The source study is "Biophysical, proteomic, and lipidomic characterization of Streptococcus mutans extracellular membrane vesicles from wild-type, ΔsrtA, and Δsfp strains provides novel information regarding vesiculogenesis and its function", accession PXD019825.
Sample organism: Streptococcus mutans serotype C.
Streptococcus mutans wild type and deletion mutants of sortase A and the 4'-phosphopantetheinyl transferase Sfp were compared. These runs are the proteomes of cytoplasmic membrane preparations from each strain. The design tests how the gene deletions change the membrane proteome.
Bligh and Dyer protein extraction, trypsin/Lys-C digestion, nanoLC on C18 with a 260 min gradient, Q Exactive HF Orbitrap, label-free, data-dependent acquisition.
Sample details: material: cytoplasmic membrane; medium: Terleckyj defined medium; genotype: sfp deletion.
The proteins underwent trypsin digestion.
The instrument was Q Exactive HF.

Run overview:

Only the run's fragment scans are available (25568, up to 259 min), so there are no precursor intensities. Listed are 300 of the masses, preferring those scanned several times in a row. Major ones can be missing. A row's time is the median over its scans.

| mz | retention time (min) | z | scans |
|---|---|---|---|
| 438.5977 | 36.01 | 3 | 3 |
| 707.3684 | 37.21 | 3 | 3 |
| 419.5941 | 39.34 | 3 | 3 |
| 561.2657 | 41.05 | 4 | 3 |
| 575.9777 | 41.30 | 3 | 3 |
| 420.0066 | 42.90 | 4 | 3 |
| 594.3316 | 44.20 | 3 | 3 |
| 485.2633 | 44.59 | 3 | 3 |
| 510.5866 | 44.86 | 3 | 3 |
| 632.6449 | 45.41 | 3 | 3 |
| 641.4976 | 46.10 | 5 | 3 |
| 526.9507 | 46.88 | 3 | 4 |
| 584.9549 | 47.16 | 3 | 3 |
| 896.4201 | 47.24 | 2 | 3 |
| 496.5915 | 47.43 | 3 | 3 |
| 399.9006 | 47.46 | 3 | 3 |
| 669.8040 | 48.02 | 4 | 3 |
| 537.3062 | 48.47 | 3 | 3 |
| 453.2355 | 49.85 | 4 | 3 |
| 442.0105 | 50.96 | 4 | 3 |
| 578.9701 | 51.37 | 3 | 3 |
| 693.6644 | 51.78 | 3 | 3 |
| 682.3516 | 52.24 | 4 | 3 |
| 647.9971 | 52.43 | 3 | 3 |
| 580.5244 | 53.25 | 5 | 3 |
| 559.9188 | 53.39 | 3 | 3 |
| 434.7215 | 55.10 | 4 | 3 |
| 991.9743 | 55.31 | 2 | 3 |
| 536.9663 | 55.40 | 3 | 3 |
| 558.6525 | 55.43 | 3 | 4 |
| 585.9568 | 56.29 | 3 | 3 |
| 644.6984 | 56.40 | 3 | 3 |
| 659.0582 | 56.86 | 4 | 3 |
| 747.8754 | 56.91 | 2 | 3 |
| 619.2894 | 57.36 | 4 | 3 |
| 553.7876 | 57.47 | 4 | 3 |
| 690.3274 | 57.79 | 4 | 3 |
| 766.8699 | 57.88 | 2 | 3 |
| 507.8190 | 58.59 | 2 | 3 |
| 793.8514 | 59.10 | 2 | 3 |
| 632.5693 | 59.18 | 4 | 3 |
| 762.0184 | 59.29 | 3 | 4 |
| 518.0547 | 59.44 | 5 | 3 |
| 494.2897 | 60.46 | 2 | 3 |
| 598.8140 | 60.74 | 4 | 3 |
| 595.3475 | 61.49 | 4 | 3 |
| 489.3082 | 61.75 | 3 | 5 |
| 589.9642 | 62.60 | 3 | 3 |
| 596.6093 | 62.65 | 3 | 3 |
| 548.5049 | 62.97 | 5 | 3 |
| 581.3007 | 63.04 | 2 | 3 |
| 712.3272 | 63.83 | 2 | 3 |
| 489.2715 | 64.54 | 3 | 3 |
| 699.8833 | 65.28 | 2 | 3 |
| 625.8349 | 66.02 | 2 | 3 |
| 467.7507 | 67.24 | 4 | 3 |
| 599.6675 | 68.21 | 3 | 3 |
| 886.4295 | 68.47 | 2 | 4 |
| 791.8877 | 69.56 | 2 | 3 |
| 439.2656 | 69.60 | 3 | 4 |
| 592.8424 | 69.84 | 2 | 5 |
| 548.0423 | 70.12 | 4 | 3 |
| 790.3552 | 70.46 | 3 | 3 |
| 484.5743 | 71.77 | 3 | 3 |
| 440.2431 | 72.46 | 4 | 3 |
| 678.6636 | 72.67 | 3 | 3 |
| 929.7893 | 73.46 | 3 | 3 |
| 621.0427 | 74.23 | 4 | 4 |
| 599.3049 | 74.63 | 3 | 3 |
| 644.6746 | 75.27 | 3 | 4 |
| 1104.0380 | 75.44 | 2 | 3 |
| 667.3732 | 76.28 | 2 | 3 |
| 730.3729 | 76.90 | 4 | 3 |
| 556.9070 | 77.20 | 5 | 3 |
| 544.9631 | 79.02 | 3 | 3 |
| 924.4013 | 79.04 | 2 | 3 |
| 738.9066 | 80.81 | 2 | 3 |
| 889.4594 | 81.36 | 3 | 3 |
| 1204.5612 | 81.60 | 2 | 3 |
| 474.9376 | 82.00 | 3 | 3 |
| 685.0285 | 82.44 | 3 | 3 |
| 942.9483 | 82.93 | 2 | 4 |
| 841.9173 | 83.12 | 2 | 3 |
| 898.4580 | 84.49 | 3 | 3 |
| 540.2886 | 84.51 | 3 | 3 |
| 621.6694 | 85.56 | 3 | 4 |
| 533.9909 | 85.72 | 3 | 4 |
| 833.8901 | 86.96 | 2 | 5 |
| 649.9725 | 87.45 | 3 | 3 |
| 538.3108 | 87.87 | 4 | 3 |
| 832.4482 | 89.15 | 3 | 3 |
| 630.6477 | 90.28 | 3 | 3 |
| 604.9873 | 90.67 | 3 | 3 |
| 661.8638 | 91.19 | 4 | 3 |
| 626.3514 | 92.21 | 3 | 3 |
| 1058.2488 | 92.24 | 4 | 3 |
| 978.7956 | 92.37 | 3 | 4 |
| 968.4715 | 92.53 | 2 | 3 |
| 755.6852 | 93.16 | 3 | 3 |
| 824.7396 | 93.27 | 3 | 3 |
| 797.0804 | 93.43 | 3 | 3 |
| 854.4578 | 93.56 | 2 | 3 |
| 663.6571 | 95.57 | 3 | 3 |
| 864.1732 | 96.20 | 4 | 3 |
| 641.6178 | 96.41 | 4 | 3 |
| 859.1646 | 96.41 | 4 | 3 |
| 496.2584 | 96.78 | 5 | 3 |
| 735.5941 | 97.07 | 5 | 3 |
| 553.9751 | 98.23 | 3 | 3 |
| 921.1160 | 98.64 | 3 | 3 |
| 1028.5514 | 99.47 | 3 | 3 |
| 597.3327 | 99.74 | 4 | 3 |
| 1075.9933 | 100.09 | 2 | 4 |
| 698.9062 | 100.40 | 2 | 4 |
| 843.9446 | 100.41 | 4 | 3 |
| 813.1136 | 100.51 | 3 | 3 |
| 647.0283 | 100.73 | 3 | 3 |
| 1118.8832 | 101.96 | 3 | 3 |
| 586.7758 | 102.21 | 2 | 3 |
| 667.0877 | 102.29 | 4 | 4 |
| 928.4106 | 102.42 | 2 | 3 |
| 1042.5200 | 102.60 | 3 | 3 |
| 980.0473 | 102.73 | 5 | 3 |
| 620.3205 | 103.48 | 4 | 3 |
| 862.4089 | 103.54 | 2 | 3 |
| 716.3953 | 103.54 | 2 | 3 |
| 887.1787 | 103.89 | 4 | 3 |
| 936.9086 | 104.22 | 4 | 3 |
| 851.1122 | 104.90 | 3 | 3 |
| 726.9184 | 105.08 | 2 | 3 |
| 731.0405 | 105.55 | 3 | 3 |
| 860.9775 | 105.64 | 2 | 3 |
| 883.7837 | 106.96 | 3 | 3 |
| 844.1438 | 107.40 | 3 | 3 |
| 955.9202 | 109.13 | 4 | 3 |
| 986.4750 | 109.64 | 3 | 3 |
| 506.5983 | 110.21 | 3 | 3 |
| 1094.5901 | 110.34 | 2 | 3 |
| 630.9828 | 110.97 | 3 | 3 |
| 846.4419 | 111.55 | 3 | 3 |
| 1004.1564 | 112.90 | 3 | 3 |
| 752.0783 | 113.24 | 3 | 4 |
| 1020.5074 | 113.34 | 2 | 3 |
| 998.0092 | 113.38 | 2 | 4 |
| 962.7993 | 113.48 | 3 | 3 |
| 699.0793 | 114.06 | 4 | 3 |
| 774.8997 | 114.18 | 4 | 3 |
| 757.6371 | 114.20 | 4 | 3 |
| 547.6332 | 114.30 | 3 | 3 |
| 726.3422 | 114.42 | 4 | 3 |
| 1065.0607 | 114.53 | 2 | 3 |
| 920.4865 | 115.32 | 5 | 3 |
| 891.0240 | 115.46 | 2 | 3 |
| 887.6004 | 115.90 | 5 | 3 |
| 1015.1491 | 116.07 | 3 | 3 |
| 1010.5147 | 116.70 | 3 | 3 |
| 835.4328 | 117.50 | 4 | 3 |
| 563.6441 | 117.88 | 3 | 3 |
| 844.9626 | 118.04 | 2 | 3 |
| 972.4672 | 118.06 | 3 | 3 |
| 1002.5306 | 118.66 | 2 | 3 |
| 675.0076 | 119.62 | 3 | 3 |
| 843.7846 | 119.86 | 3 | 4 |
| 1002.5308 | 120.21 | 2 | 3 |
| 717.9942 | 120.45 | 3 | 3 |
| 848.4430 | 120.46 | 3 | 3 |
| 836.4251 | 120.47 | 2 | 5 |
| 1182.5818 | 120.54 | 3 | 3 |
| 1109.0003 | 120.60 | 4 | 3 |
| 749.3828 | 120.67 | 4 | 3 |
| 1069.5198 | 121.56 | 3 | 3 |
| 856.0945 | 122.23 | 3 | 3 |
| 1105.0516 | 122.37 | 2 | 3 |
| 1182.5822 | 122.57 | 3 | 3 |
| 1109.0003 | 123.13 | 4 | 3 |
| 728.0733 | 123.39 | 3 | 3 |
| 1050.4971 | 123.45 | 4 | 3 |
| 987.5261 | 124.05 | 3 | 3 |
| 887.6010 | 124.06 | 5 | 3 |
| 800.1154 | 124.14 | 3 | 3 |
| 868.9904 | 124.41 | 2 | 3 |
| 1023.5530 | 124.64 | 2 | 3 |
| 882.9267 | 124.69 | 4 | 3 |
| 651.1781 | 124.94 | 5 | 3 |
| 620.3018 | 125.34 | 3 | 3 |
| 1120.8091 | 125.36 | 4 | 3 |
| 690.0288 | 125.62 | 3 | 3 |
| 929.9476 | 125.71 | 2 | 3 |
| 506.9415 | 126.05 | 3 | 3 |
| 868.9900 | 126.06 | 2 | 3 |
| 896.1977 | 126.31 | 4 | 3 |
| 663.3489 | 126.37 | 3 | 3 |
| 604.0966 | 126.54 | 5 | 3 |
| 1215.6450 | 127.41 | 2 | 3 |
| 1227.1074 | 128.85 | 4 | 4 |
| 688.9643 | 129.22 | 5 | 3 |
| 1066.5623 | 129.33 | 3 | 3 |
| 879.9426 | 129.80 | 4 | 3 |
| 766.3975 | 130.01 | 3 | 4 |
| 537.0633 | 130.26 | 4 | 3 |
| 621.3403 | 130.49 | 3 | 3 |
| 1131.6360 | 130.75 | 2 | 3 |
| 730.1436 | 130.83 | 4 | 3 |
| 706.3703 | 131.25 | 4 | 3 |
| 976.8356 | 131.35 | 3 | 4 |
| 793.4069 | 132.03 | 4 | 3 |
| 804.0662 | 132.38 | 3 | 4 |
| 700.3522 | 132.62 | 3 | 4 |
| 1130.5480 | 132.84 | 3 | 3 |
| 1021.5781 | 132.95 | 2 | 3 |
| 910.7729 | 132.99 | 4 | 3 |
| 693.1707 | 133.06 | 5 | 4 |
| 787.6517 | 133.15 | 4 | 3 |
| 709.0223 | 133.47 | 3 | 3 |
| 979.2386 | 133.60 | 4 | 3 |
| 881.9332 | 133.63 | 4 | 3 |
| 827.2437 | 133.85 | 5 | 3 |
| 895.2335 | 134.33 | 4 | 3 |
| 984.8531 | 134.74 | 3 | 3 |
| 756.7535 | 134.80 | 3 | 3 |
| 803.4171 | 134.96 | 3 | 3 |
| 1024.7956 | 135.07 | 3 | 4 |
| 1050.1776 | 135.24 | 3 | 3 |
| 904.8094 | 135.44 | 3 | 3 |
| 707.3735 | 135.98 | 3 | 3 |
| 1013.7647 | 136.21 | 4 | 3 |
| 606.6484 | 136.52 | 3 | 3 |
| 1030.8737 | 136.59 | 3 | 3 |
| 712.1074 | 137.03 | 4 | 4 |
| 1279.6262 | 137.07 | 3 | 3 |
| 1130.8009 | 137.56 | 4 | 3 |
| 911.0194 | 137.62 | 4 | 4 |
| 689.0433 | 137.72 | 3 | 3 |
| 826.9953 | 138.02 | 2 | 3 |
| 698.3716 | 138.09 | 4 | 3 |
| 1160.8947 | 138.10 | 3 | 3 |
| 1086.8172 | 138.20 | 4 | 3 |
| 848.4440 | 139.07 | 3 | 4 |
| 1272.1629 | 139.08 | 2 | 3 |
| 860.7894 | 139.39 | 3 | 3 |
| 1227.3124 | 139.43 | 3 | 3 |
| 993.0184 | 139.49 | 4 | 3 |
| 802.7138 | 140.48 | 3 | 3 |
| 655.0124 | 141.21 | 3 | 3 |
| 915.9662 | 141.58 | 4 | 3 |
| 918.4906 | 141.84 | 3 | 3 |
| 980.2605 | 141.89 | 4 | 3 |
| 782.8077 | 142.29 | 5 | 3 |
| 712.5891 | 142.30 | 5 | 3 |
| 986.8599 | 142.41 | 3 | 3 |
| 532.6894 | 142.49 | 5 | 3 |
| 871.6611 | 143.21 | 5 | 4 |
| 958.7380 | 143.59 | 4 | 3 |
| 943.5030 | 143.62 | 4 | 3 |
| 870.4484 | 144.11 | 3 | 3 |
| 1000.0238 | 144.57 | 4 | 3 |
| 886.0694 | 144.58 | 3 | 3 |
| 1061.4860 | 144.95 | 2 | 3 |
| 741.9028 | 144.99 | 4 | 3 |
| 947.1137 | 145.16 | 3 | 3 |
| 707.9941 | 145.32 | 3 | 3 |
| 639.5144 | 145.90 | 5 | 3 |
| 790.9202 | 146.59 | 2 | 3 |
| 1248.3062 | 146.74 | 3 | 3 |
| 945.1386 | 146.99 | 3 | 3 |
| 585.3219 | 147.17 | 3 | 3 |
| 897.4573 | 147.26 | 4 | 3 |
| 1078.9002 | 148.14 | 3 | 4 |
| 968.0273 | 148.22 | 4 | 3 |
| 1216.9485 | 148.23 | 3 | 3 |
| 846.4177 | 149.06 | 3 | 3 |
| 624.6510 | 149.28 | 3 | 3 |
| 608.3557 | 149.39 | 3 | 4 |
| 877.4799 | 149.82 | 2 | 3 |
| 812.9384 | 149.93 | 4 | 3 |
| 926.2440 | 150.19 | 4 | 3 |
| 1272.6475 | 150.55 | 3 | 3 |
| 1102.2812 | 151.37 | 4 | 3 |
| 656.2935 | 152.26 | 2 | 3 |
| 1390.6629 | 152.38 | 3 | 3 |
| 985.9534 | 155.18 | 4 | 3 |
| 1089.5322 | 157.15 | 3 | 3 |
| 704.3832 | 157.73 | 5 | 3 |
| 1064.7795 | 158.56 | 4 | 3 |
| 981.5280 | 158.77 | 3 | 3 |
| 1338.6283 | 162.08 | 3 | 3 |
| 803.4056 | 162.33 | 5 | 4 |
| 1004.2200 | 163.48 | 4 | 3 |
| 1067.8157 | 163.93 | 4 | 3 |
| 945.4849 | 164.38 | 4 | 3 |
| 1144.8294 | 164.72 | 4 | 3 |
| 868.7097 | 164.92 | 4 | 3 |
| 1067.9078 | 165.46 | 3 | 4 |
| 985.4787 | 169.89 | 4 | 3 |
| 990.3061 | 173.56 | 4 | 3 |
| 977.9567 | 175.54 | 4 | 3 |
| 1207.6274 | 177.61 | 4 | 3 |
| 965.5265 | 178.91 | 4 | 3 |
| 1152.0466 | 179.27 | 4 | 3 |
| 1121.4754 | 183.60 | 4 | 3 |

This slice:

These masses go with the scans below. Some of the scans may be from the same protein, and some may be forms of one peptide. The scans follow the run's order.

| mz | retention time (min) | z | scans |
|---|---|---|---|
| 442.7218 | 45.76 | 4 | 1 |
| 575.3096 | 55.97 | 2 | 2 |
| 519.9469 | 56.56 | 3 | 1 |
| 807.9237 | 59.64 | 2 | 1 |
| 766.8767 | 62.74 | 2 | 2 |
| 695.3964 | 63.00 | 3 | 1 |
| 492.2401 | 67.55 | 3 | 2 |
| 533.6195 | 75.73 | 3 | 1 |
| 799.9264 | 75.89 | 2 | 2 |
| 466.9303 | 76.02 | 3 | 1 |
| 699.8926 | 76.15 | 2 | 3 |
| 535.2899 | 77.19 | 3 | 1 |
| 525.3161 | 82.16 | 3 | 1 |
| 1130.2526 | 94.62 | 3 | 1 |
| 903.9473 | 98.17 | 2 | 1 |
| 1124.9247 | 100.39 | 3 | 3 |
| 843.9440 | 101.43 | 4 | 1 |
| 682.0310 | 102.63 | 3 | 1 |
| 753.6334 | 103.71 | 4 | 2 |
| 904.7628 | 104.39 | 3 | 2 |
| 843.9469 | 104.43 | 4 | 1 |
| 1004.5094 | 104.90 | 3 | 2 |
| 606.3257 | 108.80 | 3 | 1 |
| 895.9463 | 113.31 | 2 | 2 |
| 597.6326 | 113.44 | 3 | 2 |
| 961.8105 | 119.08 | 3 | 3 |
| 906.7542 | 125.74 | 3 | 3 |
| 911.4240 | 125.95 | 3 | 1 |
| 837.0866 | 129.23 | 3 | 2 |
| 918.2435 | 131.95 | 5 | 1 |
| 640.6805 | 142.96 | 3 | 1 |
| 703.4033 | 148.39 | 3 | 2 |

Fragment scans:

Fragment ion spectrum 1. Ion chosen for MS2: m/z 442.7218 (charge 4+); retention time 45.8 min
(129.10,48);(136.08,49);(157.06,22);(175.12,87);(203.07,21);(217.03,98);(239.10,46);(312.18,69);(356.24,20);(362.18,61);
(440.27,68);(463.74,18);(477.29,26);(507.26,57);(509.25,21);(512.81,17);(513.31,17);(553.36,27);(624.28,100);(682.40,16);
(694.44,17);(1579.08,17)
Best hit: ELHFDISDEELKHR (0.99)
Assigned peaks: 175.12 (y1) | 312.18 (y2) | 440.27 (y3) | 553.36 (y4) | 682.40 (y5) | 463.74 (y7^2+) | 507.26 (y8^2+) | 509.25 (y12^3+) | 362.18 (b3-H2O) | 624.28 (b5-H2O) | 203.07 (int(SD))

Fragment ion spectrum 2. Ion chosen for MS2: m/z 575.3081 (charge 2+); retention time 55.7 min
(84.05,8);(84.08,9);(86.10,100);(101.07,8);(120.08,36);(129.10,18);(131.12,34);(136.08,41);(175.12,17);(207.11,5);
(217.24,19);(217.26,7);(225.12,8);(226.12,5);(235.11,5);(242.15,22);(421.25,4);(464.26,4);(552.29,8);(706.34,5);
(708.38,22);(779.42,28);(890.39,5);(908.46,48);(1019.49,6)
Best hit: LQEAGVMFVR (0.99)
Assigned peaks: 175.12 (y1) | 421.25 (y3) | 552.29 (y4) | 708.38 (y6) | 779.42 (y7) | 908.46 (y8) | 242.15 (b2) | 1019.49 (y9-NH3) | 225.12 (b2-NH3) | 84.05 (immonium E-H2O) | 86.10 (immonium L/I) | 101.07 (immonium Q) | 120.08 (immonium F)

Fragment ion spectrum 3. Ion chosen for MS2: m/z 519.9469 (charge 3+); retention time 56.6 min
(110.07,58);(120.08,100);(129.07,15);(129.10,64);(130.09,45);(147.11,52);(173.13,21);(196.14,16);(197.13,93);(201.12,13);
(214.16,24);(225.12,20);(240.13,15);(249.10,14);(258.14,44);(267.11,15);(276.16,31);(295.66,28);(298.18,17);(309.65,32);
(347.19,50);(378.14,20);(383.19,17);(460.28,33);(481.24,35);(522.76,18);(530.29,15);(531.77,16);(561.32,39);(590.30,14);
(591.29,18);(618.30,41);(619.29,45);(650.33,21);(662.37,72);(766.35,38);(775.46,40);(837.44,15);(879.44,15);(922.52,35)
Best hit: QLQEHFLTTLAEK (0.99)
Assigned peaks: 147.11 (y1) | 276.16 (y2) | 347.19 (y3) | 460.28 (y4) | 561.32 (y5) | 662.37 (y6) | 775.46 (y7) | 922.52 (y8) | 530.29 (y9^2+) | 129.10 (y1-H2O) | 130.09 (y1-NH3) | 258.14 (y2-H2O) | 650.33 (y11-NH3^2+) | 225.12 (b2-NH3) | 481.24 (b4-H2O) | 618.30 (b5-H2O) | 619.29 (b5-NH3) | 309.65 (b5-H2O^2+) | 766.35 (b6-NH3) | 383.19 (b6-H2O^2+) | 879.44 (b7-NH3) | 214.16 (a2) | 249.10 (int(EH-H2O)) | 267.11 (int(EH)) | 110.07 (immonium H) | 120.08 (immonium F)

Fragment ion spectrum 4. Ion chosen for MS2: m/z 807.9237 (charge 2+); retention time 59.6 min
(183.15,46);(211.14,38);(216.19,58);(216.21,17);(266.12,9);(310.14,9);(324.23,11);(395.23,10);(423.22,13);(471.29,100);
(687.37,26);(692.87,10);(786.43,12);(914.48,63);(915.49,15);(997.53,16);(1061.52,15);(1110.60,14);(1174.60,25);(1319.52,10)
Best hit: ETPIIM[Oxidation]GAVTDPVGAK (0.90)
Assigned peaks: 471.29 (y5) | 687.37 (y7) | 786.43 (y8) | 914.48 (y10) | 1061.52 (y11) | 1174.60 (y12) | 692.87 (y14^2+) | 997.53 (y11-CH4SO) | 1110.60 (y12-CH4SO) | 310.14 (b3-H2O) | 423.22 (b4-H2O) | 324.23 (int(PII))

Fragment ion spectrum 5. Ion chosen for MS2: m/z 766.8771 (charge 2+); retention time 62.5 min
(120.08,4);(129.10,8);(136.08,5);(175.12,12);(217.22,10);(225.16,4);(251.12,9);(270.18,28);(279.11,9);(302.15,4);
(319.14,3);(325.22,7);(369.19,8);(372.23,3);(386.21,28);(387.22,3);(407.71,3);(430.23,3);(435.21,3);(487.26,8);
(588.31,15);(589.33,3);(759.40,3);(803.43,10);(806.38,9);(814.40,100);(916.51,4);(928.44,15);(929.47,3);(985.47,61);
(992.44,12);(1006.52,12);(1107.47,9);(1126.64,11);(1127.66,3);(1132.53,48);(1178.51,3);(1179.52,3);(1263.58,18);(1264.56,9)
Best hit: VGIMFGNPETTPGGR (0.99)
Assigned peaks: 175.12 (y1) | 386.21 (y4) | 487.26 (y5) | 588.31 (y6) | 814.40 (y8) | 407.71 (y8^2+) | 928.44 (y9) | 985.47 (y10) | 1132.53 (y11) | 1263.58 (y12) | 270.18 (b3) | 369.19 (y4-NH3) | 129.10 (a2) | 251.12 (int(MF-CO)) | 279.11 (int(MF)) | 302.15 (int(GIM)) | 319.14 (int(FGN)) | 120.08 (immonium F)
Another precursor seems to contribute: IIAHSVQDAALADGEGC[Carbamidomethyl]LSVDR (3+), giving 589.33 (y5) | 806.38 (y7) | 992.44 (y9) | 1107.47 (y10) | 1178.51 (y11)

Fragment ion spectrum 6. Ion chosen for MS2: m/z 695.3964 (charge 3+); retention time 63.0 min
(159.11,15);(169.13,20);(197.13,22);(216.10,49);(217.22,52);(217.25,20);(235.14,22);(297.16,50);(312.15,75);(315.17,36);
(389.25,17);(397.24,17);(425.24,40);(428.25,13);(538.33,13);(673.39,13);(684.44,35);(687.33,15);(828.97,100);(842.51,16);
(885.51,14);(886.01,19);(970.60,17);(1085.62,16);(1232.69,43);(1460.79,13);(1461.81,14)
Best hit: VSQLPVDIFDKGTPVVNKK (0.99)
Assigned peaks: 389.25 (y3) | 684.44 (y6) | 842.51 (y8) | 970.60 (y9) | 1085.62 (y10) | 1232.69 (y11) | 673.39 (y12^2+) | 1460.79 (y13) | 828.97 (y15^2+) | 885.51 (y16^2+) | 315.17 (b3) | 428.25 (b4) | 297.16 (b3-H2O) | 159.11 (a2) | 169.13 (int(PV-CO)) | 197.13 (int(PV)) | 216.10 (int(SQ)) | 312.15 (int(PVD)) | 397.24 (int(TPVV)) | 425.24 (int(LPVD)) | 538.33 (int(PVVNK)) | 687.33 (int(PVDIFD)) | 886.01 (y16^2+ iso1)

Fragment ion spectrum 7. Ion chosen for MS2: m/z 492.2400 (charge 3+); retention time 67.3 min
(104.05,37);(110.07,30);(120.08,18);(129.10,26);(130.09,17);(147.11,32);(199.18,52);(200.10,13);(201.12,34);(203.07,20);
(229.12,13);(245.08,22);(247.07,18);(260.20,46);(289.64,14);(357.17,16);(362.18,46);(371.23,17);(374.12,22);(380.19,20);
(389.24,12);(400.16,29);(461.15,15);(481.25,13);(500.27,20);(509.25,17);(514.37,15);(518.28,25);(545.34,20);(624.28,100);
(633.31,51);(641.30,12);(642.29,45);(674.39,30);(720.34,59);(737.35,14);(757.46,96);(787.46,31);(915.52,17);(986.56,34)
Compared with scan 1, the neutral mass is about 293.16 Da lighter. Shifted by that mass: scan 1's y3 to 147.11 (y1 here), y4 to 260.20 (y2 here), y5 to 389.24 (y3 here).
Best hit: ELHFDISDEELK (0.99)
Assigned peaks: 147.11 (y1) | 260.20 (y2) | 389.24 (y3) | 518.28 (y4) | 633.31 (y5) | 720.34 (y6) | 380.19 (b3) | 642.29 (b5) | 129.10 (y1-H2O) | 130.09 (y1-NH3) | 371.23 (y3-H2O) | 500.27 (y4-H2O) | 362.18 (b3-H2O) | 509.25 (b4-H2O) | 624.28 (b5-H2O) | 737.35 (b6-H2O) | 201.12 (int(IS)) | 203.07 (int(SD)) | 229.12 (int(DI)) | 245.08 (int(DE)) | 374.12 (int(DEE)) | 400.16 (int(HFD)) | 461.15 (int(SDEE)) | 110.07 (immonium H) | 120.08 (immonium F)
Another precursor seems to contribute: MDLQAQLEELRK (3+), giving 247.07 (b2) | 545.34 (y4) | 674.39 (y5) | 787.46 (y6) | 986.56 (y8)

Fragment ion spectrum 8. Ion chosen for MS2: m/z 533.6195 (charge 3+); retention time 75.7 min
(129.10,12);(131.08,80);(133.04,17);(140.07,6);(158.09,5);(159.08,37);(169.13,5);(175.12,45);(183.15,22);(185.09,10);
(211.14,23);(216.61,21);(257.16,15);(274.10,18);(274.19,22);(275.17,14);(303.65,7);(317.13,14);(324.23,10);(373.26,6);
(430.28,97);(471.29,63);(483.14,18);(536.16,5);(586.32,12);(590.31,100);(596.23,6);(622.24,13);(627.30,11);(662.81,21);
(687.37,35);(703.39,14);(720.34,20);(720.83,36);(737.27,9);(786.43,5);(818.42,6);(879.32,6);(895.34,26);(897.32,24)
Against scan 4, this peptide measures about 16.00 Da lighter. Shared peaks include that scan's y5, y7 and y8.
Best hit: ETPIIMGAVTDPVGAK (0.90)
Assigned peaks: 275.17 (y3) | 471.29 (y5) | 586.32 (y6) | 687.37 (y7) | 786.43 (y8) | 129.10 (y1-H2O) | 257.16 (y3-H2O)

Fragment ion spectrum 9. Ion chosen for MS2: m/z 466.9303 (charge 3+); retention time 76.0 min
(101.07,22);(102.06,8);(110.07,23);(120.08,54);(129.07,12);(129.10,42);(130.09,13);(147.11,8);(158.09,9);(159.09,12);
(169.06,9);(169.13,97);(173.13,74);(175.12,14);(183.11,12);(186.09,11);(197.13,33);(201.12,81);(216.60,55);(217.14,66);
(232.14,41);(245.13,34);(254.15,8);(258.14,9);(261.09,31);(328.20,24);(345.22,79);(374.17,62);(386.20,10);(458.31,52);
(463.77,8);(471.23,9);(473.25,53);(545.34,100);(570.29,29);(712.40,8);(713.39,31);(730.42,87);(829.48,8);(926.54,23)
Best hit: IMEVPVGQSLIGR (0.99)
Assigned peaks: 175.12 (y1) | 232.14 (y2) | 345.22 (y3) | 458.31 (y4) | 545.34 (y5) | 730.42 (y7) | 829.48 (y8) | 926.54 (y9) | 463.77 (y9^2+) | 245.13 (b2) | 374.17 (b3) | 473.25 (b4) | 570.29 (b5) | 158.09 (y1-NH3) | 328.20 (y3-NH3) | 712.40 (y7-H2O) | 713.39 (y7-NH3) | 217.14 (a2) | 169.13 (int(VP-CO)) | 173.13 (int(SL-CO)) | 183.11 (int(SL-H2O)) | 186.09 (int(GQ)) | 197.13 (int(VP)) | 201.12 (int(SL)) | 254.15 (int(PVG)) | 261.09 (int(ME)) | 386.20 (int(GQSL)) | 101.07 (immonium Q) | 102.06 (immonium E)

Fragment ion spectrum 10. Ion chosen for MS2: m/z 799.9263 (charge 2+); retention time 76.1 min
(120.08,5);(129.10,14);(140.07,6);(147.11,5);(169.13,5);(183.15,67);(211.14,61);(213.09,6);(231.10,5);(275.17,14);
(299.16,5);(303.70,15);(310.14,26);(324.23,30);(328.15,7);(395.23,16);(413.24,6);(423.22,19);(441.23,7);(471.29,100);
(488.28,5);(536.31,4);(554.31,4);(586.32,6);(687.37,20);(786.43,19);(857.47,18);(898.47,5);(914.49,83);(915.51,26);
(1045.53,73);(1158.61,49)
The same neutral mass as scan 8, in a different charge state and at about the same time. Shared peaks include that scan's y3, y5, y6, y7 and y8.
Best hit: ETPIIMGAVTDPVGAK (0.99)
Assigned peaks: 147.11 (y1) | 275.17 (y3) | 471.29 (y5) | 586.32 (y6) | 687.37 (y7) | 786.43 (y8) | 857.47 (y9) | 914.49 (y10) | 1045.53 (y11) | 1158.61 (y12) | 231.10 (b2) | 328.15 (b3) | 441.23 (b4) | 129.10 (y1-H2O) | 213.09 (b2-H2O) | 310.14 (b3-H2O) | 423.22 (b4-H2O) | 536.31 (b5-H2O) | 413.24 (a4) | 183.15 (int(PI-CO)) | 211.14 (int(PI)) | 324.23 (int(PII))

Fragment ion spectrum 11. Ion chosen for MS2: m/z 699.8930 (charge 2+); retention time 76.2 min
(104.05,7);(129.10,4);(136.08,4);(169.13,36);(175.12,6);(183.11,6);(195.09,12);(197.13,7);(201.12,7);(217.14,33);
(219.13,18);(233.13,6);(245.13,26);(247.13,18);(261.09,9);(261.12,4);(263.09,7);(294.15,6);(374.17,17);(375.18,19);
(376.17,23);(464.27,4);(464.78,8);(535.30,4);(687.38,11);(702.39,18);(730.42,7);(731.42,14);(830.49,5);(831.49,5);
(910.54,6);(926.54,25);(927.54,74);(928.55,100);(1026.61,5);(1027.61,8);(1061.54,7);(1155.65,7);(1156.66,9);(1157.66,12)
Same neutral mass as scan 9, in a different charge state and at about the same time. Shared peaks include scan 9's b2, b3, y1, y7 and y9.
Best hit: IMEVPVGQSLIGR (0.90)
Assigned peaks: 175.12 (y1) | 730.42 (y7) | 926.54 (y9) | 245.13 (b2) | 374.17 (b3) | 217.14 (a2) | 104.05 (immonium M)

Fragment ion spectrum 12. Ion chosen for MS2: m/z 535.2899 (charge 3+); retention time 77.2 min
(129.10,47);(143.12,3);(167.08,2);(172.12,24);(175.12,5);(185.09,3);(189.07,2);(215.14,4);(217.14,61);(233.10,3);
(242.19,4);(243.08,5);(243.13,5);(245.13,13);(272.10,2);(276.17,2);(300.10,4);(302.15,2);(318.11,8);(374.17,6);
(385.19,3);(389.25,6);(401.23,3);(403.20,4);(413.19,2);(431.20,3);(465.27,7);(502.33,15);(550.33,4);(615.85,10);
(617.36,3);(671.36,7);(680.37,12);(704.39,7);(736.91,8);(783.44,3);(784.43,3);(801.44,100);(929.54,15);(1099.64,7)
Best hit: MLEMGLKPSDILTR (0.99)
Assigned peaks: 175.12 (y1) | 276.17 (y2) | 389.25 (y3) | 502.33 (y4) | 617.36 (y5) | 704.39 (y6) | 801.44 (y7) | 401.23 (y7^2+) | 929.54 (y8) | 465.27 (y8^2+) | 1099.64 (y10) | 550.33 (y10^2+) | 615.85 (y11^2+) | 680.37 (y12^2+) | 736.91 (y13^2+) | 245.13 (b2) | 374.17 (b3) | 783.44 (y7-H2O) | 784.43 (y7-NH3) | 671.36 (y12-H2O^2+) | 217.14 (a2) | 167.08 (int(PS-H2O)) | 185.09 (int(PS)) | 189.07 (int(MG)) | 215.14 (int(LT)) | 242.19 (int(LK)) | 243.13 (int(LE)) | 300.10 (int(EMG-H2O)) | 302.15 (int(MGL)) | 318.11 (int(EMG)) | 431.20 (int(LEMG))

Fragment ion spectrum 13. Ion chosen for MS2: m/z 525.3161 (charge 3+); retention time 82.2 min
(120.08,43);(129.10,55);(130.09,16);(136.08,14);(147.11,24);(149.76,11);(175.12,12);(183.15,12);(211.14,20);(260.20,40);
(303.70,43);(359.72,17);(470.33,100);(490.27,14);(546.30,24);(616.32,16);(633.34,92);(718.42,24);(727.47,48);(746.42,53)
Best hit: FRLESLTGTVPIIK (0.99)
Assigned peaks: 147.11 (y1) | 260.20 (y2) | 470.33 (y4) | 727.47 (y7) | 546.30 (b4) | 633.34 (b5) | 746.42 (b6) | 129.10 (y1-H2O) | 130.09 (y1-NH3) | 616.32 (b5-NH3) | 718.42 (a6) | 183.15 (int(PI-CO)) | 211.14 (int(PI)) | 120.08 (immonium F)

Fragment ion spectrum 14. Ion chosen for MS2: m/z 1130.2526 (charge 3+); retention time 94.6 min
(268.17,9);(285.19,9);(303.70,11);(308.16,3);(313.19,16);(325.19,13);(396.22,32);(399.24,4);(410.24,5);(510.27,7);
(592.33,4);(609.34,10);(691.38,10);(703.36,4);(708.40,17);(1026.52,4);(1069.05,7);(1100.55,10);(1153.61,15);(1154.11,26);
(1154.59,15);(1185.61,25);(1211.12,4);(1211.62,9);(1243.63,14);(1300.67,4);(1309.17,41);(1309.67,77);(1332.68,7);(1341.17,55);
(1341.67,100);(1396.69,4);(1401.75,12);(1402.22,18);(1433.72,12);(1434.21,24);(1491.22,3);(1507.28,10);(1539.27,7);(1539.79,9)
Best hit: VVNPLGQPVDGLGEIETTATRPVEAAAPGVM[Oxidation]QR (0.60); none of these (0.40)
Assigned peaks: 703.36 (y6) | 1100.55 (y21^2+) | 1185.61 (y23^2+) | 1341.17 (y26^2+) | 1433.72 (y28^2+) | 313.19 (b3) | 410.24 (b4) | 708.40 (b7) | 1153.61 (y23-CH4SO^2+) | 1309.17 (y26-CH4SO^2+) | 1332.68 (y26-NH3^2+) | 1396.69 (y27-NH3^2+) | 691.38 (b7-NH3) | 285.19 (a3) | 268.17 (int(PLG)) | 325.19 (int(NPL)) | 396.22 (int(PLGQ)) | 1154.11 (y23-CH4SO^2+ iso1) | 1309.67 (y26-CH4SO^2+ iso1) | 1341.67 (y26^2+ iso1) | 1434.21 (y28^2+ iso1)

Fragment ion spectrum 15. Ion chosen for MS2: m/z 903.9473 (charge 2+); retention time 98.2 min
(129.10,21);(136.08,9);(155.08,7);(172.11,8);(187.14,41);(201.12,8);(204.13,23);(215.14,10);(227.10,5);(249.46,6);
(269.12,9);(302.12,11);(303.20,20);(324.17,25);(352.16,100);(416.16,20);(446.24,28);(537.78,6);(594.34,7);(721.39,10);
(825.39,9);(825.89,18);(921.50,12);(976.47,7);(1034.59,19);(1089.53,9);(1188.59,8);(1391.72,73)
Best hit: GGPGM[Oxidation]PEMLSLSSMIVGK (0.90)
Assigned peaks: 204.13 (y2) | 303.20 (y3) | 721.39 (y7) | 921.50 (y9) | 1034.59 (y10) | 1391.72 (y13) | 269.12 (b4) | 416.16 (b5) | 129.10 (y1-H2O) | 352.16 (b5-CH4SO) | 302.12 (int(PGM[Oxidation]))

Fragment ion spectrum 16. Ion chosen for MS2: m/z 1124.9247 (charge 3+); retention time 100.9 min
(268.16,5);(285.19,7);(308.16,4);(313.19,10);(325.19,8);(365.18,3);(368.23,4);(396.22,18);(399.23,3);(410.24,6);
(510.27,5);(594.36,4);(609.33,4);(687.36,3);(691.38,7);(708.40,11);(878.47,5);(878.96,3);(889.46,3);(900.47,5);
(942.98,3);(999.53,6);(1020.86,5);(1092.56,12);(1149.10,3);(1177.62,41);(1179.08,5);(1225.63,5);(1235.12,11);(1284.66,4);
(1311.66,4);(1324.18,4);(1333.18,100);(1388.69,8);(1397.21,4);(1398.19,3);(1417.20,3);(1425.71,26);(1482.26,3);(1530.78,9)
Best hit: VVNPLGQPVDGLGEIETTATRPVEAAAPGVMQR (0.99)
Assigned peaks: 687.36 (y6) | 900.47 (y9) | 1225.63 (y12) | 691.38 (y13^2+) | 878.47 (y17^2+) | 942.98 (y18^2+) | 999.53 (y19^2+) | 1092.56 (y21^2+) | 1149.10 (y22^2+) | 1177.62 (y23^2+) | 1235.12 (y24^2+) | 1284.66 (y25^2+) | 1333.18 (y26^2+) | 1397.21 (y27^2+) | 1425.71 (y28^2+) | 1482.26 (y29^2+) | 1530.78 (y30^2+) | 1020.86 (y30^3+) | 313.19 (b3) | 410.24 (b4) | 708.40 (b7) | 1324.18 (y26-H2O^2+) | 1388.69 (y27-NH3^2+) | 1417.20 (y28-NH3^2+) | 285.19 (a3) | 268.16 (int(PLG)) | 325.19 (int(NPL)) | 396.22 (int(PLGQ))

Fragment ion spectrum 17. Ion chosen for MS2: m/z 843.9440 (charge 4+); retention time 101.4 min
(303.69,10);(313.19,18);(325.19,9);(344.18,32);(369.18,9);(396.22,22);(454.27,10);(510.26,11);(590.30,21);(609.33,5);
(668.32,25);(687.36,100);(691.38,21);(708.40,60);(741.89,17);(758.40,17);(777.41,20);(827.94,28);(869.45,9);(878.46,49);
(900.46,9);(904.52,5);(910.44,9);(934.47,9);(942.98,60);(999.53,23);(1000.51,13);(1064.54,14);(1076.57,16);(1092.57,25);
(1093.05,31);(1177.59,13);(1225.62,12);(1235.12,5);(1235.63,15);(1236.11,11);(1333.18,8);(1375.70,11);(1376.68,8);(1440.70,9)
Same neutral mass as scan 16, at another charge. The peaks in common include scan 16's y12, y13^2+, y17^2+, y18^2+, y19^2+, y21^2+, y24^2+ and y26^2+.
Best hit: VVNPLGQPVDGLGEIETTATRPVEAAAPGVMQR (0.99)
Assigned peaks: 590.30 (y5) | 687.36 (y6) | 344.18 (y6^2+) | 758.40 (y7) | 900.46 (y9) | 1225.62 (y12) | 691.38 (y13^2+) | 741.89 (y14^2+) | 777.41 (y15^2+) | 827.94 (y16^2+) | 878.46 (y17^2+) | 942.98 (y18^2+) | 999.53 (y19^2+) | 1092.57 (y21^2+) | 1235.12 (y24^2+) | 1333.18 (y26^2+) | 313.19 (b3) | 708.40 (b7) | 904.52 (b9) | 1076.57 (b11) | 1375.70 (b14) | 869.45 (y17-H2O^2+) | 934.47 (y18-NH3^2+) | 325.19 (int(NPL)) | 369.18 (int(PVDG)) | 396.22 (int(PLGQ))

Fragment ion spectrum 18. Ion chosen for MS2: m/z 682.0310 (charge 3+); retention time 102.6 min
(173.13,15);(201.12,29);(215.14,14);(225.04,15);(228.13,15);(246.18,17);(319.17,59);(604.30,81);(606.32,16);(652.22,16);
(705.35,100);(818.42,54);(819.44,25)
Best hit: VKFETVSFSSILTGIDSGR with an M+1 precursor (0.30); QLQEHFLTTLAEKSDKR (0.15); none of these (0.55)
Assigned peaks for the first candidate: 319.17 (y3) | 604.30 (y6) | 705.35 (y7) | 818.42 (y8) | 173.13 (int(TV-CO)) | 201.12 (int(TV)) | 215.14 (int(LT))

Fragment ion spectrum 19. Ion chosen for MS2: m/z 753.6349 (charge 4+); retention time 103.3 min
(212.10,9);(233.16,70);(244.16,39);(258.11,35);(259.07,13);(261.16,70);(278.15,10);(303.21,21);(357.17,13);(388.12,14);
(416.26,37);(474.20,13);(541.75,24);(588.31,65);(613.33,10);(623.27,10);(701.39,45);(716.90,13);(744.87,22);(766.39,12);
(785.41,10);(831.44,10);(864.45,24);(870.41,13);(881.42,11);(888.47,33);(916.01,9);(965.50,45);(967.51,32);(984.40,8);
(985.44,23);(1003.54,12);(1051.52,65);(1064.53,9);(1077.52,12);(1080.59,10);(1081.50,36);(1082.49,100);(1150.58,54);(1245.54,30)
Best hit: KQIENFQPNFDVTETGVVTYIGDGIAR (0.90)
Assigned peaks: 416.26 (y4) | 588.31 (y6) | 701.39 (y7) | 864.45 (y8) | 965.50 (y9) | 613.33 (b5) | 888.47 (b7) | 967.51 (b8-H2O) | 357.17 (int(IEN)) | 474.20 (int(PNFD))

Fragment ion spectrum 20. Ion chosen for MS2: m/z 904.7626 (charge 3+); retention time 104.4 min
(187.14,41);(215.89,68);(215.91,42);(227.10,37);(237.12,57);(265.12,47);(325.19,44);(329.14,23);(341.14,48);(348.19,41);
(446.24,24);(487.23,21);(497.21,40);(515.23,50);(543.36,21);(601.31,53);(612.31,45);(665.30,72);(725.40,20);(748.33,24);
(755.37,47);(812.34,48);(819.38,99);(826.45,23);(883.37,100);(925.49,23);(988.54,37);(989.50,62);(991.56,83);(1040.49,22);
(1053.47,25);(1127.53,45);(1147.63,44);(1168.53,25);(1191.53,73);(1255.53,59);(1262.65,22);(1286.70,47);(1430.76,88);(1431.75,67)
Best hit: EAGAWPVQFGTITVSDGIAM[Oxidation]GTQGM[Oxidation]R (0.90)
Assigned peaks: 665.30 (y6) | 812.34 (y7) | 883.37 (y8) | 1053.47 (y10) | 1255.53 (y12) | 329.14 (b4) | 515.23 (b5) | 601.31 (y6-CH4SO) | 819.38 (y8-CH4SO) | 1191.53 (y12-CH4SO) | 497.21 (b5-H2O) | 487.23 (a5) | 325.19 (int(PVQ))

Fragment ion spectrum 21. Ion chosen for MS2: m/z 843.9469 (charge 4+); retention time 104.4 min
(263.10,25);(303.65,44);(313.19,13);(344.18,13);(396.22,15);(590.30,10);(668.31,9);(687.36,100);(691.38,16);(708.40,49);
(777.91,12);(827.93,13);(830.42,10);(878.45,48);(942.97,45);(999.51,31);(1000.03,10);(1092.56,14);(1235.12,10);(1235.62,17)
Same neutral mass as scan 16, in a different charge state, but 4 min later. The peaks in common include that scan's b7, y6, y13^2+, y17^2+, y18^2+, y19^2+, y21^2+ and y24^2+.
Best hit: VVNPLGQPVDGLGEIETTATRPVEAAAPGVMQR (0.90)
Assigned peaks: 590.30 (y5) | 687.36 (y6) | 344.18 (y6^2+) | 691.38 (y13^2+) | 827.93 (y16^2+) | 878.45 (y17^2+) | 942.97 (y18^2+) | 999.51 (y19^2+) | 1092.56 (y21^2+) | 1235.12 (y24^2+) | 313.19 (b3) | 708.40 (b7) | 396.22 (int(PLGQ)) | 1235.62 (y24^2+ iso1)

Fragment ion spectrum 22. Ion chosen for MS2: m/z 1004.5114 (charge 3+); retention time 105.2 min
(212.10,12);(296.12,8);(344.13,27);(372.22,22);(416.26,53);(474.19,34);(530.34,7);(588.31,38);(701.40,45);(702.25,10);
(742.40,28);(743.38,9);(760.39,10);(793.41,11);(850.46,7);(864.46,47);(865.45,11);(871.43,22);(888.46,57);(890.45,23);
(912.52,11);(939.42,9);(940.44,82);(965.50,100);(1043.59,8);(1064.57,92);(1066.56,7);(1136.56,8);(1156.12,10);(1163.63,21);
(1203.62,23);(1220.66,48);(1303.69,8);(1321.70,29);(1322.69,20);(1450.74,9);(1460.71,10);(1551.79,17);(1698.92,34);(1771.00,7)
Same neutral mass as scan 19, at another charge, but 2 min later. Recurring here: scan 19's b7, y4, y6, y7, y8 and y9.
Best hit: KQIENFQPNFDVTETGVVTYIGDGIAR (0.99)
Assigned peaks: 416.26 (y4) | 588.31 (y6) | 701.40 (y7) | 864.46 (y8) | 965.50 (y9) | 1064.57 (y10) | 1163.63 (y11) | 1220.66 (y12) | 1321.70 (y13) | 1450.74 (y14) | 1551.79 (y15) | 760.39 (b6) | 888.46 (b7) | 1460.71 (b12) | 1203.62 (y12-NH3) | 1303.69 (y13-H2O) | 871.43 (b7-NH3) | 212.10 (int(PN)) | 474.19 (int(PNFD))

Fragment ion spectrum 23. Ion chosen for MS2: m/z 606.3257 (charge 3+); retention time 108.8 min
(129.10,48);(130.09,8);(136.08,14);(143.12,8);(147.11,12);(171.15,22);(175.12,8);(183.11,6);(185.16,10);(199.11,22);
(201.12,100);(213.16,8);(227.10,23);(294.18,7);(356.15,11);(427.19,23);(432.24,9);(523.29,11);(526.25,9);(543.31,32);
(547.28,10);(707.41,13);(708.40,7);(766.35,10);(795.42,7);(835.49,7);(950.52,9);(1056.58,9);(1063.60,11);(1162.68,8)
Best hit: DLPEEAVLDKAIQTFK (0.99)
Assigned peaks: 147.11 (y1) | 294.18 (y2) | 523.29 (y4) | 707.41 (y6) | 835.49 (y7) | 950.52 (y8) | 1063.60 (y9) | 1162.68 (y10) | 129.10 (y1-H2O) | 130.09 (y1-NH3) | 547.28 (b10-NH3^2+) | 201.12 (a2) | 185.16 (int(VL-CO)) | 199.11 (int(PE-CO)) | 213.16 (int(VL)) | 227.10 (int(PE)) | 356.15 (int(PEE)) | 526.25 (int(PEEAV))

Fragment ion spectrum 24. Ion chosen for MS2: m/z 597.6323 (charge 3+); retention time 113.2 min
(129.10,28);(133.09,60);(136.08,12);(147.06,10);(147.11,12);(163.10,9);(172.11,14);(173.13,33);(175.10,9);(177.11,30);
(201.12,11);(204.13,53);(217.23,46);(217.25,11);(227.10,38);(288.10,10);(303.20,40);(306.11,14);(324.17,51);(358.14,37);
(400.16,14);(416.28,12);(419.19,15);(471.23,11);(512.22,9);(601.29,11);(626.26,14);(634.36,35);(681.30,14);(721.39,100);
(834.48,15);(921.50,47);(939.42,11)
Relative to scan 15, the neutral mass is about 16.00 Da lighter. Recurring here: scan 15's y2, y3, y7 and y9. Shifted by that mass: that scan's b5 to 400.16.
Best hit: GGPGMPEMLSLSSMIVGK (0.99)
Assigned peaks: 147.11 (y1) | 204.13 (y2) | 303.20 (y3) | 416.28 (y4) | 634.36 (y6) | 721.39 (y7) | 834.48 (y8) | 921.50 (y9) | 400.16 (b5) | 626.26 (b7) | 129.10 (y1-H2O) | 173.13 (int(LS-CO)) | 201.12 (int(LS)) | 227.10 (int(PE)) | 288.10 (int(SSM-H2O)) | 306.11 (int(SSM)) | 358.14 (int(MPE)) | 419.19 (int(LSSM)) | 471.23 (int(PEML)) | 512.22 (int(PGMPE))

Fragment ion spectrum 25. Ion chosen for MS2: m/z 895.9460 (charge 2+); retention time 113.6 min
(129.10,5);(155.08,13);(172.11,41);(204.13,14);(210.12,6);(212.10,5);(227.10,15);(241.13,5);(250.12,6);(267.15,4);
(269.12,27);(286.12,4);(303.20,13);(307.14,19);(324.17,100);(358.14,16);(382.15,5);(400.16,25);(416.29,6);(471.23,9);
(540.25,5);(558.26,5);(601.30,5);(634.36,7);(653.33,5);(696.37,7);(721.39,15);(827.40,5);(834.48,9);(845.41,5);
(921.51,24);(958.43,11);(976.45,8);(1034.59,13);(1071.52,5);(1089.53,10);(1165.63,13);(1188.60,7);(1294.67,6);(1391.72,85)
Same neutral mass as scan 24, in a different charge state and at about the same time. The peaks in common include scan 24's b5, y2, y3, y4, y6, y7, y8 and y9.
Best hit: GGPGMPEMLSLSSMIVGK (0.99)
Assigned peaks: 204.13 (y2) | 303.20 (y3) | 416.29 (y4) | 634.36 (y6) | 721.39 (y7) | 834.48 (y8) | 921.51 (y9) | 1034.59 (y10) | 1165.63 (y11) | 1294.67 (y12) | 1391.72 (y13) | 696.37 (y13^2+) | 212.10 (b3) | 269.12 (b4) | 400.16 (b5) | 129.10 (y1-H2O) | 382.15 (b5-H2O) | 241.13 (a4) | 155.08 (int(GP)) | 227.10 (int(PE)) | 286.12 (int(PGM)) | 358.14 (int(MPE)) | 471.23 (int(PEML))

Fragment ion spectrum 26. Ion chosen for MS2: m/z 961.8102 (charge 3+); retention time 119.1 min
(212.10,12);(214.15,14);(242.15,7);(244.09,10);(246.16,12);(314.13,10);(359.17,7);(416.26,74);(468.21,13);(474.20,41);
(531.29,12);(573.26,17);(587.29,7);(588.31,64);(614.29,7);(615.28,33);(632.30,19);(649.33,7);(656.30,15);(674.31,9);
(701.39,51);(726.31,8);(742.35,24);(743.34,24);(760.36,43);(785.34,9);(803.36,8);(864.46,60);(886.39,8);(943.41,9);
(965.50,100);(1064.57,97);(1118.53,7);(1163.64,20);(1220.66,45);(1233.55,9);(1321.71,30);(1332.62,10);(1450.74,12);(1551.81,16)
Against scan 19, this peptide measures about 128.10 Da lighter. The peaks in common include scan 19's y4, y6, y7, y8 and y9. Moved by the same mass: scan 19's b7 to 760.36 (b6 here).
Best hit: QIENFQPNFDVTETGVVTYIGDGIAR (0.99)
Assigned peaks: 246.16 (y2) | 416.26 (y4) | 531.29 (y5) | 588.31 (y6) | 701.39 (y7) | 864.46 (y8) | 965.50 (y9) | 1064.57 (y10) | 1163.64 (y11) | 1220.66 (y12) | 1321.71 (y13) | 1450.74 (y14) | 1551.81 (y15) | 242.15 (b2) | 632.30 (b5) | 760.36 (b6) | 1118.53 (b9) | 1233.55 (b10) | 1332.62 (b11) | 468.21 (b4-NH3) | 614.29 (b5-H2O) | 615.28 (b5-NH3) | 742.35 (b6-H2O) | 743.34 (b6-NH3) | 214.15 (a2) | 212.10 (int(PN)) | 244.09 (int(EN)) | 359.17 (int(PNF)) | 474.20 (int(PNFD)) | 573.26 (int(PNFDV)) | 674.31 (int(PNFDVT))

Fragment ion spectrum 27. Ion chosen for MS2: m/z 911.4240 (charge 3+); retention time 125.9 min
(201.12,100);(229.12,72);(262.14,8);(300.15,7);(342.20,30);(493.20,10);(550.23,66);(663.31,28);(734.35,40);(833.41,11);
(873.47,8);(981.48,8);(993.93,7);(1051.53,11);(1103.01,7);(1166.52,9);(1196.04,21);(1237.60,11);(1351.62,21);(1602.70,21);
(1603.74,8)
Best hit: DIIADSIEAAMGGHNADAFVAIGGC[Propionamide]DK (0.40); none of these (0.60)
Assigned peaks: 262.14 (y2) | 493.20 (y4) | 550.23 (y5) | 663.31 (y6) | 734.35 (y7) | 833.41 (y8) | 1051.53 (y10) | 1237.60 (y12) | 1351.62 (y13) | 1103.01 (y22^2+) | 1196.04 (y24^2+) | 229.12 (b2) | 342.20 (b3) | 993.93 (y20-H2O^2+) | 981.48 (b10-H2O) | 201.12 (a2) | 300.15 (int(IAD))

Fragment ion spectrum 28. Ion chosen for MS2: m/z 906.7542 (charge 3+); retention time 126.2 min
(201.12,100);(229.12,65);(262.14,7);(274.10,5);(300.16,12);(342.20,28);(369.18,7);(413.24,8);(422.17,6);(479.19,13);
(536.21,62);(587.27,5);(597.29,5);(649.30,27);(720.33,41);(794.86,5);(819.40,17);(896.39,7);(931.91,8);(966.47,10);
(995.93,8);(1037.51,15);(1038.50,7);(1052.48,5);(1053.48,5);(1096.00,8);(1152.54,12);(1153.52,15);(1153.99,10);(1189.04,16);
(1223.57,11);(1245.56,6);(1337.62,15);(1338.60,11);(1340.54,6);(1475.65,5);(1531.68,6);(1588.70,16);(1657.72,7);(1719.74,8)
Best hit: DIIADSIEAAMGGHNADAFVAIGGC[Carbamidomethyl]DK (0.99)
Assigned peaks: 262.14 (y2) | 422.17 (y3) | 479.19 (y4) | 536.21 (y5) | 649.30 (y6) | 720.33 (y7) | 819.40 (y8) | 966.47 (y9) | 1037.51 (y10) | 1152.54 (y11) | 1223.57 (y12) | 1337.62 (y13) | 1531.68 (y15) | 1588.70 (y16) | 794.86 (y16^2+) | 1719.74 (y17) | 995.93 (y20^2+) | 1052.48 (y21^2+) | 1096.00 (y22^2+) | 1153.52 (y23^2+) | 1189.04 (y24^2+) | 1245.56 (y25^2+) | 229.12 (b2) | 342.20 (b3) | 413.24 (b4) | 597.29 (b6-H2O) | 201.12 (a2) | 274.10 (int(ADS)) | 300.16 (int(IAD))

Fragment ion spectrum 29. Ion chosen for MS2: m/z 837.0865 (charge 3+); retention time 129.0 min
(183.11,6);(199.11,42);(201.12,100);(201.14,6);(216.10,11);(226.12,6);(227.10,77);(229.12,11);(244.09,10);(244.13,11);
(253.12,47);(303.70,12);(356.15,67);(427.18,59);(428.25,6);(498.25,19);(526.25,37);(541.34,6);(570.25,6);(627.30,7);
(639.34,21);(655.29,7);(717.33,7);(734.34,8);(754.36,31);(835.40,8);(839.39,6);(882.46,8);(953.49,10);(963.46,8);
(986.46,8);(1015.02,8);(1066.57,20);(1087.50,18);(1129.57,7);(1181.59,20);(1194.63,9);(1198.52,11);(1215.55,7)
Against scan 23, the neutral mass is about 692.28 Da heavier. Moved by the same mass: that scan's y1 to 839.39 (y7 here), y2 to 986.46 (y8 here), y4 to 1215.55 (y10 here).
Best hit: DLPEEAVLDKAIQTFKDQSQFS (0.90)
Assigned peaks: 253.12 (y2) | 839.39 (y7) | 986.46 (y8) | 1087.50 (y9) | 1215.55 (y10) | 229.12 (b2) | 655.29 (b6) | 754.36 (b7) | 1181.59 (b11) | 1198.52 (y10-NH3) | 639.34 (b12-NH3^2+) | 201.12 (a2) | 627.30 (a6) | 356.15 (int(PEE)) | 427.18 (int(PEEA)) | 428.25 (int(LDKA)) | 526.25 (int(PEEAV))

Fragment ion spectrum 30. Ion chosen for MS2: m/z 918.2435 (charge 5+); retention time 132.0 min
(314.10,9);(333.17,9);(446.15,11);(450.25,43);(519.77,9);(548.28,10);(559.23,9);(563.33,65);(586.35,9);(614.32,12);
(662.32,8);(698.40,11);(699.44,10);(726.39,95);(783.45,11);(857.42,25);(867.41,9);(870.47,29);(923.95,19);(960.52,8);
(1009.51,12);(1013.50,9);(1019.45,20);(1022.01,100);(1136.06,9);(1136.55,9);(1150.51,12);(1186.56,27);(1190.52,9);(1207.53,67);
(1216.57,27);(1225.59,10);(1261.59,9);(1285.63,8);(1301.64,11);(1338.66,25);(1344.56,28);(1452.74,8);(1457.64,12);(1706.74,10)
Best hit: HVNVIYPDASEIKEDYINDTDIPVLYLLHGMGGNENSWQK (0.90)
Assigned peaks: 548.28 (y4) | 662.32 (y5) | 1019.45 (y9) | 1150.51 (y10) | 1207.53 (y11) | 1344.56 (y12) | 1457.64 (y13) | 867.41 (y15^2+) | 923.95 (y16^2+) | 1022.01 (y18^2+) | 1136.06 (y20^2+) | 450.25 (b4) | 563.33 (b5) | 726.39 (b6) | 1009.51 (b9) | 1225.59 (b11) | 1338.66 (b12) | 1216.57 (b21^2+) | 1013.50 (y18-NH3^2+) | 333.17 (b3-H2O) | 698.40 (a6) | 446.15 (int(NDTD))

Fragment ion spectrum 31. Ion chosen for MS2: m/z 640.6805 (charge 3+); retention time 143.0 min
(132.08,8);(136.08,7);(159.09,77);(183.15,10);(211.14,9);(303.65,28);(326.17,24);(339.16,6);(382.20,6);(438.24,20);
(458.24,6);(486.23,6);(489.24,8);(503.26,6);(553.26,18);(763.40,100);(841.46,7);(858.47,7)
Best hit: QLNFLLEWLPIDYQK (0.90)
Assigned peaks: 438.24 (y3) | 553.26 (y4) | 763.40 (y6) | 382.20 (y6^2+) | 503.26 (b4) | 858.47 (b7) | 339.16 (b3-NH3) | 486.23 (b4-NH3) | 183.15 (int(LP-CO)) | 211.14 (int(LP)) | 326.17 (int(PID)) | 489.24 (int(PIDY)) | 136.08 (immonium Y) | 159.09 (immonium W)

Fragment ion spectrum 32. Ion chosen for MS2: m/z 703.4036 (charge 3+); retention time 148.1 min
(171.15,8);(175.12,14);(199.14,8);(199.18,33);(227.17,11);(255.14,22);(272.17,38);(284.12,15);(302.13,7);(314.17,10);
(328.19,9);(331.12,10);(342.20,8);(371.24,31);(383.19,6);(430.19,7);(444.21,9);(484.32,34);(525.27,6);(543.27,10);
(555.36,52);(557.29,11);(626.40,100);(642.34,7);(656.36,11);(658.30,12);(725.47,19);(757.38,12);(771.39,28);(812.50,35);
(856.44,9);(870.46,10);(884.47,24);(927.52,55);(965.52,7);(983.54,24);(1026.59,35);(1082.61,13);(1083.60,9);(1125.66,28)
Best hit: LIDSGAVDLVVVDSVAALVPR (0.99)
Assigned peaks: 175.12 (y1) | 272.17 (y2) | 371.24 (y3) | 484.32 (y4) | 555.36 (y5) | 626.40 (y6) | 725.47 (y7) | 812.50 (y8) | 927.52 (y9) | 1026.59 (y10) | 1125.66 (y11) | 227.17 (b2) | 342.20 (b3) | 557.29 (b6) | 656.36 (b7) | 771.39 (b8) | 884.47 (b9) | 983.54 (b10) | 1082.61 (b11) | 255.14 (y2-NH3) | 965.52 (b10-H2O) | 199.18 (a2) | 171.15 (int(VV-CO)) | 199.14 (int(VV)) | 284.12 (int(VDS-H2O)) | 302.13 (int(VDS)) | 314.17 (int(VVD)) | 328.19 (int(VDL)) | 331.12 (int(DSGA))

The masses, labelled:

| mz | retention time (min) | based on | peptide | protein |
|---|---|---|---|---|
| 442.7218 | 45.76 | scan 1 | ELHFDISDEELKHR | ilvD |
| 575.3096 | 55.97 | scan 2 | LQEAGVMFVR | aspG |
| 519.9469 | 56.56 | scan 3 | QLQEHFLTTLAEK | Esterase family protein (A0AAX1K348) |
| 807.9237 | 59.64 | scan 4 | ETPIIM[Oxidation]GAVTDPVGAK | ABC transporter substrate-binding protein (A0AAX1K2Z9) |
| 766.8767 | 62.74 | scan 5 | VGIMFGNPETTPGGR | recA |
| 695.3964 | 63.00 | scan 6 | VSQLPVDIFDKGTPVVNKK | ABC transporter substrate-binding protein (A0AAX1K2Z9) |
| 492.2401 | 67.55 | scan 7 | ELHFDISDEELK | ilvD |
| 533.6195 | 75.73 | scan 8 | ETPIIMGAVTDPVGAK | ABC transporter substrate-binding protein (A0AAX1K2Z9) |
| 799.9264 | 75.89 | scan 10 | ETPIIMGAVTDPVGAK | ABC transporter substrate-binding protein (A0AAX1K2Z9) |
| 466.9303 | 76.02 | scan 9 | IMEVPVGQSLIGR | atpA |
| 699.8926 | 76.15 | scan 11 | IMEVPVGQSLIGR | atpA |
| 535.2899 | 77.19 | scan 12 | MLEMGLKPSDILTR | ilvD |
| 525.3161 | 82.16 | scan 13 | FRLESLTGTVPIIK | aspG |
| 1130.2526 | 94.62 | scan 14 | VVNPLGQPVDGLGEIETTATRPVEAAAPGVM[Oxidation]QR (uncertain) | atpA, if the peptide is right |
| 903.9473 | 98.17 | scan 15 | GGPGM[Oxidation]PEMLSLSSMIVGK | ilvD |
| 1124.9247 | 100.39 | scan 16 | VVNPLGQPVDGLGEIETTATRPVEAAAPGVMQR | atpA |
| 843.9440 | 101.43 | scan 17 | VVNPLGQPVDGLGEIETTATRPVEAAAPGVMQR | atpA |
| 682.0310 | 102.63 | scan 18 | VKFETVSFSSILTGIDSGR with an M+1 precursor (only a guess) | Transporter substrate-binding domain-containing protein (A0AAX1JZT6), if the peptide is right |
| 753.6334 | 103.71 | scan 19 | KQIENFQPNFDVTETGVVTYIGDGIAR | atpA |
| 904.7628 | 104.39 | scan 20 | EAGAWPVQFGTITVSDGIAM[Oxidation]GTQGM[Oxidation]R | ilvD |
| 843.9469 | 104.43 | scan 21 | VVNPLGQPVDGLGEIETTATRPVEAAAPGVMQR | atpA |
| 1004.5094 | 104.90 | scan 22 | KQIENFQPNFDVTETGVVTYIGDGIAR | atpA |
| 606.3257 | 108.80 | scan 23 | DLPEEAVLDKAIQTFK | atpA |
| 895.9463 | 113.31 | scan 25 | GGPGMPEMLSLSSMIVGK | ilvD |
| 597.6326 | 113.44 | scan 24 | GGPGMPEMLSLSSMIVGK | ilvD |
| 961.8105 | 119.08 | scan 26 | QIENFQPNFDVTETGVVTYIGDGIAR | atpA |
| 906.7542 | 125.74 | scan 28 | DIIADSIEAAMGGHNADAFVAIGGC[Carbamidomethyl]DK | ilvD |
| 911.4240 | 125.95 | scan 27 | DIIADSIEAAMGGHNADAFVAIGGC[Propionamide]DK (only a guess) | ilvD, if the peptide is right |
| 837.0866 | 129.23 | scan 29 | DLPEEAVLDKAIQTFKDQSQFS | atpA |
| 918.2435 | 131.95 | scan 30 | HVNVIYPDASEIKEDYINDTDIPVLYLLHGMGGNENSWQK | Esterase family protein (A0AAX1K348) |
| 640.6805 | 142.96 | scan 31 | QLNFLLEWLPIDYQK | Esterase family protein (A0AAX1K348) |
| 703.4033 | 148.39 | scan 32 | LIDSGAVDLVVVDSVAALVPR | recA |

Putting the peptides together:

- Scans 1, 7, 12, 15, 20, 24, 25 and 28: 6 peptides of Dihydroxy-acid dehydratase (ilvD, Q8DRT7). These scans cover residues 73-98, 105-131, 248-261, 446-463 and 516-529 of its 571 residues. Scan 27 may belong here too.
- Scans 2 and 13: 2 peptides of asparaginase (aspG, Q8DSF7). These scans cover residues 194-207 and 280-289 of its 319 residues.
- Scans 3, 30 and 31: 3 peptides of Esterase family protein (IGS65_001445, A0AAX1K348). These scans cover residues 18-57, 180-192 and 244-258 of its 263 residues.
- Scans 4, 6, 8 and 10: 2 peptides of ABC transporter substrate-binding protein (IGS65_001420, A0AAX1K2Z9). These scans cover residues 119-134 and 292-310 of its 333 residues.
- Scans 5 and 32: 2 peptides of Protein RecA (recA, P27624). These scans cover residues 145-165 and 212-226 of its 383 residues.
- Scans 9, 11, 16, 17, 19, 21, 22, 23, 26 and 29: 6 peptides of ATP synthase subunit alpha (atpA, P95787). These scans cover residues 14-40, 94-139 and 480-501 of its 501 residues. Scan 14 may belong here too.